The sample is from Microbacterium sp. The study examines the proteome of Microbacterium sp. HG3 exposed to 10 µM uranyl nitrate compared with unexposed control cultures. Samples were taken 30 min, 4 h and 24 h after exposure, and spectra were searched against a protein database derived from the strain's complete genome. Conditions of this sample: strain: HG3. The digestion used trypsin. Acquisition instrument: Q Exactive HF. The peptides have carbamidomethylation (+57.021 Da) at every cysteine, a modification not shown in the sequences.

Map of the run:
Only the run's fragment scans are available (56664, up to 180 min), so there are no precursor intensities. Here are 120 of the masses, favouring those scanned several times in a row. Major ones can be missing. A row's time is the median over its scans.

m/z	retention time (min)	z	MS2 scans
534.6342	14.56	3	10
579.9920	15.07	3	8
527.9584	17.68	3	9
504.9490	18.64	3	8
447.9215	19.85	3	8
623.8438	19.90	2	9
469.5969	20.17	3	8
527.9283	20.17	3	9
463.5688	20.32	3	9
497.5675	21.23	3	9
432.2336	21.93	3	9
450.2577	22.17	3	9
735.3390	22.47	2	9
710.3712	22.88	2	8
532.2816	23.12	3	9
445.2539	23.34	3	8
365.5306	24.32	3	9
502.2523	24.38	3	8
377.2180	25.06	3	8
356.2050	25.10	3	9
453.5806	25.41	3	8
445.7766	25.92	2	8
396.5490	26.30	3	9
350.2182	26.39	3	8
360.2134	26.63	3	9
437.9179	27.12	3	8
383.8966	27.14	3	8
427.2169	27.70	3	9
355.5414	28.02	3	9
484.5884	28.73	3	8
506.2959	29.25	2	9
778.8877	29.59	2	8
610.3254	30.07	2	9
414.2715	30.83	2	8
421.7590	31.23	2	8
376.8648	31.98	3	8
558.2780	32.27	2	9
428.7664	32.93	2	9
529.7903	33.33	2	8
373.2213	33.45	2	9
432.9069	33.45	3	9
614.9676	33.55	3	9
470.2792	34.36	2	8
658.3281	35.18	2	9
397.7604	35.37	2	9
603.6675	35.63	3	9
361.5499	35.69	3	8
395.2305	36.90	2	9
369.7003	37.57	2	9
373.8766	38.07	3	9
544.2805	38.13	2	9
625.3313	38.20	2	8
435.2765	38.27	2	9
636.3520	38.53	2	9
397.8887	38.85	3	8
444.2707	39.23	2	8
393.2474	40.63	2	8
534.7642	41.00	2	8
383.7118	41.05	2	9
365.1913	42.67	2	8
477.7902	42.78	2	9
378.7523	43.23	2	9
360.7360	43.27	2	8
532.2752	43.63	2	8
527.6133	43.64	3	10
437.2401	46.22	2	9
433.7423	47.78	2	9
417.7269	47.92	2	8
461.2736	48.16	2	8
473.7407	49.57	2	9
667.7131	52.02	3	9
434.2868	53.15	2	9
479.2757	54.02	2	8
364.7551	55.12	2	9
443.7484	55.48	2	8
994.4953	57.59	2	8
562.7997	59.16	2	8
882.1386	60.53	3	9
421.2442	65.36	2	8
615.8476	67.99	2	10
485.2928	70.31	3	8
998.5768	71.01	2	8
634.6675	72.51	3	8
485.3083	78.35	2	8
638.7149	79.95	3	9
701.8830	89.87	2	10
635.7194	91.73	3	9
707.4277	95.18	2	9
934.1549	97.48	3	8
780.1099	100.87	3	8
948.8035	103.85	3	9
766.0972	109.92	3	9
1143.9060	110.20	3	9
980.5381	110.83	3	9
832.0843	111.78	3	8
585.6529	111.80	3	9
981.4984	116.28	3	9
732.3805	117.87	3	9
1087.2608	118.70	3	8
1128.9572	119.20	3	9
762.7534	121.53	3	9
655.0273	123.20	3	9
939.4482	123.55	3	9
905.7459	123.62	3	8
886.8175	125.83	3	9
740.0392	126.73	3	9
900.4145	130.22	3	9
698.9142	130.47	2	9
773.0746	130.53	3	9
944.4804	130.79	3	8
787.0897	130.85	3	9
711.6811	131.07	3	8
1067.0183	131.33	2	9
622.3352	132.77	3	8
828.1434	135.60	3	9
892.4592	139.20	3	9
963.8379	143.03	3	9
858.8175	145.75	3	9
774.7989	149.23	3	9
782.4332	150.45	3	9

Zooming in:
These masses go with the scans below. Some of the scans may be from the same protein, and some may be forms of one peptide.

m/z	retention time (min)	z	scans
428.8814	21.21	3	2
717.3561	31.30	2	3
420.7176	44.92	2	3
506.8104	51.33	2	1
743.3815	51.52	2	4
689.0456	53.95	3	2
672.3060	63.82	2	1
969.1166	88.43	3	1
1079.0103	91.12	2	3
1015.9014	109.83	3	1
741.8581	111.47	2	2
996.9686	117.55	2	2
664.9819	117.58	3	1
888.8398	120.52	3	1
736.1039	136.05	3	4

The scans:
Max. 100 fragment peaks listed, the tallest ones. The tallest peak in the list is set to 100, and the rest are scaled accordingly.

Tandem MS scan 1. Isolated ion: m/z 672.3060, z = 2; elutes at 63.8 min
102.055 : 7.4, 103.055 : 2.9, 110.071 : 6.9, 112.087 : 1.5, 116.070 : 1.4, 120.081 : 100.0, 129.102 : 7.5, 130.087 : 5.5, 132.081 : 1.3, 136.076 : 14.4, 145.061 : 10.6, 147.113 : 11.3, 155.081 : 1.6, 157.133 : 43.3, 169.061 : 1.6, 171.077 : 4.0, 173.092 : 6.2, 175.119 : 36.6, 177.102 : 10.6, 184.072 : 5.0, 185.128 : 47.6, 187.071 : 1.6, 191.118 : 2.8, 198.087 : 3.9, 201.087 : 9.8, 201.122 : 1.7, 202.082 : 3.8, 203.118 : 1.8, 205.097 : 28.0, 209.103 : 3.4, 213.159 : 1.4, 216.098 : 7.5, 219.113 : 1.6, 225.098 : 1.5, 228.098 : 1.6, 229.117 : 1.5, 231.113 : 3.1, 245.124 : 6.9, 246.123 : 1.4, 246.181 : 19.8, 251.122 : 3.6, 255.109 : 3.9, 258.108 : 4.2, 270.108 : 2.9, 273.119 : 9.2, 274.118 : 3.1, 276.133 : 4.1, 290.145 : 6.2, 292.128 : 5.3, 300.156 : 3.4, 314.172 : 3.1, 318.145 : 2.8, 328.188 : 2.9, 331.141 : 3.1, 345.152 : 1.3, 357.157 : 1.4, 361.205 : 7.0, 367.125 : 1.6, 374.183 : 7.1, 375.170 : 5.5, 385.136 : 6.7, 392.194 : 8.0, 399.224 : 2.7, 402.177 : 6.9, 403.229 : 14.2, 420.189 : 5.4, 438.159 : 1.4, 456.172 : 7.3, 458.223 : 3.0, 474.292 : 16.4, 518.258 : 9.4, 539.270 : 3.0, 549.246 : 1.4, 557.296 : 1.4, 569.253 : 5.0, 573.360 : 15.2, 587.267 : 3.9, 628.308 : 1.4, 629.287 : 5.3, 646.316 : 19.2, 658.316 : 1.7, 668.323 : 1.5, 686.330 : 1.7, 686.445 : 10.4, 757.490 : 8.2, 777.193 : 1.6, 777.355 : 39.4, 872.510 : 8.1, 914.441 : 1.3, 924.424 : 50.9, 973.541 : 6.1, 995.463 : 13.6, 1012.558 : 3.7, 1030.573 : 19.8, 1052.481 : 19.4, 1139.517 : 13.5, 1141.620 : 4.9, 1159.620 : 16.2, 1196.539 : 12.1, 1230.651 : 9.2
What each peak is:
112.087,imm(R-NH3)
120.081,imm(F)
145.061,int(GS)
175.119,y1
177.102,a2
184.072,int(GSG-H2O)
191.118,int(AF-CO)
198.087,int(SGA-H2O)
201.122,int(DI-CO)
202.082,int(GSG)
205.097,b2
216.098,int(SGA)
219.113,int(AF)
229.117,int(DI)
273.119,y2-NH3
274.118,b3-H2O
276.133,int(GAF)
290.145,y2
292.128,b3
331.141,b4-H2O
392.194,a5
402.177,b5-H2O
403.229,y3
420.189,b5
518.258,y4
549.246,b6-H2O
628.308,y5-H2O
629.287,y5-NH3
646.316,y5
777.355,y6
924.424,y7
995.463,y8
1052.481,y9
1139.517,y10
1196.539,y11
Top hit: FGSGAFMQDIDR [secure, 99%]
From: Thymidine phosphorylase (MLI01_12130, A0A4Y4B3K9, Microbacterium maritypicum)
Probably co-isolated: IAEGTDALVLDVK (2+), giving y1 147.113, b2 185.128, y2 246.181, b3 314.172, y3 361.205, y4 474.292, y5 573.360, b6 587.267, y6 686.445, y8 872.510, y10 1030.573, y11 1159.620, y12 1230.651

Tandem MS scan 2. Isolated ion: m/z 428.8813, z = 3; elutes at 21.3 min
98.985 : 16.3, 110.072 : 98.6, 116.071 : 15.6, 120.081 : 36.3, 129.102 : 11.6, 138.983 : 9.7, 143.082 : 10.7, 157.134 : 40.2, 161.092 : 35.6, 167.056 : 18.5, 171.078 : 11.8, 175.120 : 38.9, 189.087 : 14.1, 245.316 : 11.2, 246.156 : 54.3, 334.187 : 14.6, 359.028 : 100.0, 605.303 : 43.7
What each peak is:
110.072,imm(H)
120.081,imm(F)
161.092,a2
171.078,b2-H2O
175.120,y1
189.087,b2
246.156,y2
334.187,int(PVH)
605.303,y5
Top hit: TSASPVHPFDAR [favoured, 70%]

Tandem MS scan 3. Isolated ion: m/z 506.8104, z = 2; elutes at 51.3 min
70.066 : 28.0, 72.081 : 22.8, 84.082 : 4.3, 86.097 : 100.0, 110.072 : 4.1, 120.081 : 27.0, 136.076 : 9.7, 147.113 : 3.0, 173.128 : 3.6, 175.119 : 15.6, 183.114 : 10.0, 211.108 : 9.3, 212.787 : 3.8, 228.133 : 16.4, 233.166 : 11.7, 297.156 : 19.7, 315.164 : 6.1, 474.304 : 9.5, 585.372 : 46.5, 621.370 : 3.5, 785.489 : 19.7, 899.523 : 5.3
What each peak is:
70.066,imm(P)
72.081,imm(V)
86.097,imm(L/I)
175.119,y1
211.108,b2-NH3
228.133,b2
297.156,b3-H2O
315.164,b3
585.372,y5
785.489,y7
899.523,y8
Top hit: INSLPTVLR [secure, 99%]

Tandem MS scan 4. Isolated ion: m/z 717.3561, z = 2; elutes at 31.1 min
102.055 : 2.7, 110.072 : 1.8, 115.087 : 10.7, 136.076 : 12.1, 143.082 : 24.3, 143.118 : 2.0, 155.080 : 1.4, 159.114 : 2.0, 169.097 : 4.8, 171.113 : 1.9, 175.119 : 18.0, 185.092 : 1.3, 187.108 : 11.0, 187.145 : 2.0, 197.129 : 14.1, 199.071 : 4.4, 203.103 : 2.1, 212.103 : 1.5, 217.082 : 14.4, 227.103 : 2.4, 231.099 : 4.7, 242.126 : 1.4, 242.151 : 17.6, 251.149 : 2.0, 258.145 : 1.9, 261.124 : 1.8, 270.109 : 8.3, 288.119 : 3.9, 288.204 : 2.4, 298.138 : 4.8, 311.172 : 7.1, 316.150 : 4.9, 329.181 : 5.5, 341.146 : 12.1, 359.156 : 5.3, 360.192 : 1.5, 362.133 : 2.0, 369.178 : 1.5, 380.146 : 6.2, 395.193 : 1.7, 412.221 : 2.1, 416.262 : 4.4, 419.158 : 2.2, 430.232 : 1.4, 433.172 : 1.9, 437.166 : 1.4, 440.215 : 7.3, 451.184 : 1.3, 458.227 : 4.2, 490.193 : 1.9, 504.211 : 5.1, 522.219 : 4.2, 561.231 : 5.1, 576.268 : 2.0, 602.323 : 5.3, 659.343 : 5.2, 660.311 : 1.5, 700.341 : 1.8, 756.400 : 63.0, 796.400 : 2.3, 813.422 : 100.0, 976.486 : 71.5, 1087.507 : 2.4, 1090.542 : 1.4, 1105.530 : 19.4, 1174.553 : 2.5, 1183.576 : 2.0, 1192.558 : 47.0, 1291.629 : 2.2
What each peak is:
102.055,imm(E)
115.087,a2
136.076,imm(Y)
143.082,b2
143.118,int(AV-CO)
155.080,int(GP)
159.114,int(VS-CO)
169.097,int(VS-H2O)
171.113,int(AV)
175.119,y1
187.108,int(VS)
199.071,int(SE-H2O)
212.103,int(GPG)
217.082,int(SE)
242.151,b3
258.145,int(AVS)
288.204,y2
298.138,int(VSE-H2O)
311.172,b4-H2O
316.150,int(VSE)
329.181,b4
341.146,int(PGGE)
362.133,int(SEY-H2O)
380.146,int(SEY)
416.262,y3
430.232,a5
437.166,int(SEYG)
440.215,b5-H2O
458.227,b5
602.323,y5
659.343,y6
756.400,y7
796.400,y8-NH3
813.422,y8
976.486,y9
1105.530,y10
1174.553,y11-H2O
1192.558,y11
1291.629,y12
Top hit: AAVSEYGPGGEQLR [secure, 99%]

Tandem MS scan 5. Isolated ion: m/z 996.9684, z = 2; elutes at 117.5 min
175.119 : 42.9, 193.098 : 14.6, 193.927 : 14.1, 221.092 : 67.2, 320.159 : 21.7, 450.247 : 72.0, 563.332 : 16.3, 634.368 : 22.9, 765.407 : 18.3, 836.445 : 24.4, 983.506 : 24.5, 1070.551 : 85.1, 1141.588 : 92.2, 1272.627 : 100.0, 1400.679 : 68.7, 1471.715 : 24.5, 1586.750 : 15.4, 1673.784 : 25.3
What each peak is:
175.119,y1
193.098,a2
221.092,b2
320.159,b3
450.247,y3
563.332,y4
634.368,y5
765.407,y6
836.445,y7
983.506,y8
1070.551,y9
1141.588,y10
1272.627,y11
1400.679,y12
1471.715,y13
1586.750,y14
1673.784,y15
Top hit: GYVSDAQMASFAMAIFQR [secure, 99%]
From: Thymidine phosphorylase (MLI01_12130, A0A4Y4B3K9, Microbacterium maritypicum)

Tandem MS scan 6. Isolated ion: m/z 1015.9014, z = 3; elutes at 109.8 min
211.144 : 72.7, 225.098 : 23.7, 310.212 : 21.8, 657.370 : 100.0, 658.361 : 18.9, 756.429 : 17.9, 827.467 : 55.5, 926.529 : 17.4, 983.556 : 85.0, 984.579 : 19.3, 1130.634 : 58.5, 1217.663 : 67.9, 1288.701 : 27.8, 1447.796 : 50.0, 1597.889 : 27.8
What each peak is:
211.144,int(LP)
225.098,b2
310.212,int(PLV)
657.370,y6
756.429,y7
827.467,y8
926.529,y9
983.556,y10
1130.634,y11
1217.663,y12
1288.701,y13
1447.796,b15
1597.889,y16
Top hit: HSTGGVGDKITLPLAPLVASFGVAVPQLSGR at M+1 [probable, 90%]
From: Thymidine phosphorylase (MLI01_12130, A0A4Y4B3K9, Microbacterium maritypicum)

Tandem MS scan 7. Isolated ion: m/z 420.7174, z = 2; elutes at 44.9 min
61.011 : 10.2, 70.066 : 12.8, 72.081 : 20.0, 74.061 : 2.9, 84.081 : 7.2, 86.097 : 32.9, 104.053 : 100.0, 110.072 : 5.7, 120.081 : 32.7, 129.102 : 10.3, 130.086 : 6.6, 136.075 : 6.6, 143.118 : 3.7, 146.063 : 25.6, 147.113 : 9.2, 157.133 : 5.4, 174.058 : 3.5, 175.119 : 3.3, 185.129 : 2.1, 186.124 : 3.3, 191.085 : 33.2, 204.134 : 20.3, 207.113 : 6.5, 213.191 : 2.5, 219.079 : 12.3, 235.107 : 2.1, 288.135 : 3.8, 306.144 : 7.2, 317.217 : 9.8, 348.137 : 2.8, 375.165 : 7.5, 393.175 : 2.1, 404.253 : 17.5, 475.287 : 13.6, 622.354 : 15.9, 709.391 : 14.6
What each peak is:
84.081,imm(K-NH3)
86.097,imm(L/I)
104.053,imm(M)
120.081,imm(F)
129.102,y1-H2O
130.086,y1-NH3
147.113,y1
186.124,y2-H2O
191.085,a2
204.134,y2
207.113,int(SF-CO)
219.079,b2
235.107,int(SF)
288.135,int(SFA-H2O)
306.144,int(SFA)
317.217,y3
348.137,b3-H2O
393.175,int(SFAS)
404.253,y4
475.287,y5
622.354,y6
709.391,y7
Top hit: MSFASLGK [secure, 99%]
From: Thymidine phosphorylase (MLI01_12130, A0A4Y4B3K9, Microbacterium maritypicum)

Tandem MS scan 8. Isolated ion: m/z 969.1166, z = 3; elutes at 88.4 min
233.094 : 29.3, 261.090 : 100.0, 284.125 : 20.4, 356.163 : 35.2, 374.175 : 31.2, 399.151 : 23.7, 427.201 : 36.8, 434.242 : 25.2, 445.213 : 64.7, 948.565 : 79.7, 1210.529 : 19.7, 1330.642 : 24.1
What each peak is:
233.094,a2
261.090,b2
284.125,int(PDA)
356.163,b3-H2O
374.175,b3
399.151,int(PDAD)
427.201,b4-H2O
434.242,y3
445.213,b4
1210.529,y10
1330.642,y12-CH4SO
Top hit: EMLALAGQPDADVEAALDDGRAM(ox)DTWK [uncertain, 60%]
From: Thymidine phosphorylase (MLI01_12130, A0A4Y4B3K9, Microbacterium maritypicum), if the peptide is right

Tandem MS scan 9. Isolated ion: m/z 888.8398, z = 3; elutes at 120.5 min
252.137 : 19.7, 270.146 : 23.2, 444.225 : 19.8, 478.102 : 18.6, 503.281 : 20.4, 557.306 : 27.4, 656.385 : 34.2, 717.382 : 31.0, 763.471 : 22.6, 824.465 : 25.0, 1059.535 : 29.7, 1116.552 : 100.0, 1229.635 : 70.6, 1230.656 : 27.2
What each peak is:
444.225,b4
503.281,y4
557.306,b5
656.385,b6
717.382,y6
824.465,b8
1059.535,y10
1116.552,y11
1229.635,y12
Top hit: LMAQIVPAP(ox)ATILVIGGDGLVDEVQK at M+1 [favoured, 75%]; or LMAQIVP(ox)APATILVIGGDGLVDEVQK at M+1 [outside chance, 10%]
From: HAD-IIA family hydrolase (NMQ05_06760, A0ACD4BAA3, Microbacterium maritypicum)

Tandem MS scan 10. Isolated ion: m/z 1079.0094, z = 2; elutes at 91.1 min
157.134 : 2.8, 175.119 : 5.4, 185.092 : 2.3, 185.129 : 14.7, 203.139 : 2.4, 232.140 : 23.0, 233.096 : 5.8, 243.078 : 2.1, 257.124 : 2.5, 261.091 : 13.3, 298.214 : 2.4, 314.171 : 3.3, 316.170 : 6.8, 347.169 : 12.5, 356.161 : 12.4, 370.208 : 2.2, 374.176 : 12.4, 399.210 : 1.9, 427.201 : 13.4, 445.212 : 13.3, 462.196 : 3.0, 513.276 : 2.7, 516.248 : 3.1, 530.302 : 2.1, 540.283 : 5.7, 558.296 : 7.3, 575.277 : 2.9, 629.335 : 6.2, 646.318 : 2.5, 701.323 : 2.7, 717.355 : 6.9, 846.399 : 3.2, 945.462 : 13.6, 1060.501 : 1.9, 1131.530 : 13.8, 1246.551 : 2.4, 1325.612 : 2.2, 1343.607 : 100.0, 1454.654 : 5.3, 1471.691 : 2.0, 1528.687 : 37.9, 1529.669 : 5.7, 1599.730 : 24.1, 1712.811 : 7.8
What each peak is:
157.134,int(LA-CO)
175.119,y1
185.129,int(LA)
232.140,y2
233.096,a2
243.078,b2-H2O
257.124,int(AGQ)
261.091,b2
298.214,int(LAL)
316.170,int(MLA)
347.169,y3
356.161,b3-H2O
370.208,int(LAGQ)
374.176,b3
427.201,b4-H2O
445.212,b4
462.196,y4
530.302,a5
540.283,b5-H2O
558.296,b5
575.277,y5
629.335,b6
646.318,y6
717.355,y7
846.399,y8
945.462,y9
1060.501,y10
1131.530,y11
1246.551,y12
1325.612,y13-H2O
1343.607,y13
1454.654,y14-NH3
1528.687,y15
1599.730,y16
1712.811,y17
Top hit: EMLALAGQPDADVEAALDDGR [secure, 99%]
From: Thymidine phosphorylase (MLI01_12130, A0A4Y4B3K9, Microbacterium maritypicum)

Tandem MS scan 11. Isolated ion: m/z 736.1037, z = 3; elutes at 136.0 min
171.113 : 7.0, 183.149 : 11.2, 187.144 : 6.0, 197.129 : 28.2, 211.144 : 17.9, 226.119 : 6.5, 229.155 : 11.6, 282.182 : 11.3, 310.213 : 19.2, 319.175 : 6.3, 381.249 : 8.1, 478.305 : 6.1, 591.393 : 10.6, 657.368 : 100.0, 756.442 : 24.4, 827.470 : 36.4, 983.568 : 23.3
What each peak is:
171.113,int(VA)
183.149,int(LP-CO)
187.144,a2
197.129,b2-H2O
211.144,int(LP)
226.119,int(PQ)
282.182,int(PLA)
310.213,b3-H2O
319.175,y3
381.249,int(APLV)
591.393,b6-H2O
657.368,y6
756.442,y7
827.470,y8
983.568,y10
Top hit: ITLPLAPLVASFGVAVPQLSGR [uncertain, 60%]
From: Thymidine phosphorylase (MLI01_12130, A0A4Y4B3K9, Microbacterium maritypicum), if the peptide is right

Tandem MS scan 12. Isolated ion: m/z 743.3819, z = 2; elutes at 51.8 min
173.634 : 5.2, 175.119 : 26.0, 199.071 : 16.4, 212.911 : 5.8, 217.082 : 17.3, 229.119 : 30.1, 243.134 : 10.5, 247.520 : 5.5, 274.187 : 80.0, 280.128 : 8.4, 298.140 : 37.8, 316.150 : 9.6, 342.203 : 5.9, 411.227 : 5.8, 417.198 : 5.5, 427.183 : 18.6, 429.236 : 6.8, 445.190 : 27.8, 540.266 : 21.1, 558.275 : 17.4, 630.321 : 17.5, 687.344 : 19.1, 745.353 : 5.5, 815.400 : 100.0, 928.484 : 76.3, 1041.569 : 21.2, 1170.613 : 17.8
What each peak is:
175.119,y1
199.071,b2-H2O
217.082,b2
229.119,int(VE)
243.134,int(EI)
274.187,y2
298.140,b3-H2O
316.150,b3
342.203,int(VEI)
417.198,a4
427.183,b4-H2O
429.236,int(SVEI)
445.190,b4
540.266,b5-H2O
558.275,b5
630.321,y6
687.344,y7
815.400,y9
928.484,y10
1041.569,y11
1170.613,y12
Top hit: ESVEILAGGGPSDVR [secure, 99%]
From: Thymidine phosphorylase (MLI01_12130, A0A4Y4B3K9, Microbacterium maritypicum)

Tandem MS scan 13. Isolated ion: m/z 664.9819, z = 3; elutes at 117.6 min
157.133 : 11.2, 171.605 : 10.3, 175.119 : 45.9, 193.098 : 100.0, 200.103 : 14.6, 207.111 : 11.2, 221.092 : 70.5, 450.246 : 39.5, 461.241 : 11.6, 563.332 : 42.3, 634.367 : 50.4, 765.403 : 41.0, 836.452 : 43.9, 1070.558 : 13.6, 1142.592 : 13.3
The same neutral mass as scan 5, in a different charge state and at about the same time. Recurring here: that scan's b2, y1, y3, y4, y5, y6, y7 and y9.
What each peak is:
175.119,y1
193.098,a2
200.103,int(AQ)
221.092,b2
450.246,y3
563.332,y4
634.367,y5
765.403,y6
836.452,y7
1070.558,y9
Top hit: GYVSDAQMASFAMAIFQR [probable, 90%]
From: Thymidine phosphorylase (MLI01_12130, A0A4Y4B3K9, Microbacterium maritypicum)

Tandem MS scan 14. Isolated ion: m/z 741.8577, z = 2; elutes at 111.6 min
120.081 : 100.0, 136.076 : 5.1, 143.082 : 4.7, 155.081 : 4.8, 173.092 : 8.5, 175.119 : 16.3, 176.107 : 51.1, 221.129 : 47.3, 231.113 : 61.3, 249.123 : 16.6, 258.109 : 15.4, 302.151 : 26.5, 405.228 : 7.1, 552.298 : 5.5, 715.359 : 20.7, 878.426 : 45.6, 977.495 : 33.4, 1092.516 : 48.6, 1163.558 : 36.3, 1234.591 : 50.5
What each peak is:
120.081,imm(F)
136.076,imm(Y)
143.082,int(AA)
155.081,int(TA-H2O)
173.092,int(TA)
175.119,y1
221.129,a2
231.113,b2-H2O
249.123,b2
258.109,int(AAD)
302.151,b3-H2O
405.228,y3
552.298,y4
715.359,y5
878.426,y6
977.495,y7
1092.516,y8
1163.558,y9
1234.591,y10
Top hit: FTAADVYYFVMR [secure, 99%]
From: Na+/H+ antiporter subunit A (NMQ05_00305, A0ACD4B6T3, Microbacterium maritypicum)

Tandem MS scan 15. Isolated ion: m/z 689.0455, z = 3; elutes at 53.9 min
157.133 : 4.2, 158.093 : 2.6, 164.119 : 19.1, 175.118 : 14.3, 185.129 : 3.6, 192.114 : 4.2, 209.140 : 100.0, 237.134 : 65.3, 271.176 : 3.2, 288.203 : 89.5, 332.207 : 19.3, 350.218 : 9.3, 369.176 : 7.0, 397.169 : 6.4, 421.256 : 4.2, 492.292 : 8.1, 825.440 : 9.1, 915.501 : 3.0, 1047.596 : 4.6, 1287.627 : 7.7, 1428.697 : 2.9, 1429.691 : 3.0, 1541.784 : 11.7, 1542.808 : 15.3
What each peak is:
157.133,int(LA-CO)
158.093,y1-NH3
175.118,y1
185.129,int(LA)
209.140,a2
237.134,b2
271.176,y2-NH3
288.203,y2
332.207,b3-H2O
350.218,b3
369.176,int(AAPE)
421.256,b4
492.292,b5
Top hit: HVLAAPEGSRPTYILGDLR [probable, 90%]
From: HAD-IIA family hydrolase (NMQ05_06760, A0ACD4BAA3, Microbacterium maritypicum)

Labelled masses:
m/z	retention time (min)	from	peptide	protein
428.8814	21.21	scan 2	TSASPVHPFDAR (uncertain)	-
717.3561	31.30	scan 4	AAVSEYGPGGEQLR	-
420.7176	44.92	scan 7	MSFASLGK	Thymidine phosphorylase (A0A4Y4B3K9)
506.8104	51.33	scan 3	INSLPTVLR	-
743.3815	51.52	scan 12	ESVEILAGGGPSDVR	Thymidine phosphorylase (A0A4Y4B3K9)
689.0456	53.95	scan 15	HVLAAPEGSRPTYILGDLR	HAD-IIA family hydrolase (A0ACD4BAA3)
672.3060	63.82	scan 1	FGSGAFMQDIDR	Thymidine phosphorylase (A0A4Y4B3K9)
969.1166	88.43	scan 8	EMLALAGQPDADVEAALDDGRAM(ox)DTWK (uncertain)	Thymidine phosphorylase (A0A4Y4B3K9), if the peptide is right
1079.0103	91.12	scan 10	EMLALAGQPDADVEAALDDGR	Thymidine phosphorylase (A0A4Y4B3K9)
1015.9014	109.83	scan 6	HSTGGVGDKITLPLAPLVASFGVAVPQLSGR at M+1	Thymidine phosphorylase (A0A4Y4B3K9)
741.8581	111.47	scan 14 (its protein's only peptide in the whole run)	FTAADVYYFVMR	Na+/H+ antiporter subunit A (A0ACD4B6T3) (rests on one peptide)
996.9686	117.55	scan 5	GYVSDAQMASFAMAIFQR	Thymidine phosphorylase (A0A4Y4B3K9)
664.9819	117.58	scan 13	GYVSDAQMASFAMAIFQR	Thymidine phosphorylase (A0A4Y4B3K9)
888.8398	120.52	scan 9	LMAQIVPAP(ox)ATILVIGGDGLVDEVQK at M+1 (site uncertain)	HAD-IIA family hydrolase (A0ACD4BAA3)
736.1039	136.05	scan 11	ITLPLAPLVASFGVAVPQLSGR (uncertain)	Thymidine phosphorylase (A0A4Y4B3K9), if the peptide is right

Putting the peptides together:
- Scans 1, 5, 6, 7, 10, 12 and 13: 6 peptides of Thymidine phosphorylase (MLI01_12130, A0A4Y4B3K9, Microbacterium maritypicum). These scans cover residues 43-60, 81-88, 94-124, 215-226, 268-282 and 291-311 of its 437 residues. Scans 8 and 11 may belong here too.
- Scans 9 and 15: 2 peptides of HAD-IIA family hydrolase (NMQ05_06760, A0ACD4BAA3, Microbacterium maritypicum). These scans cover residues 91-116 and 253-271 of its 345 residues.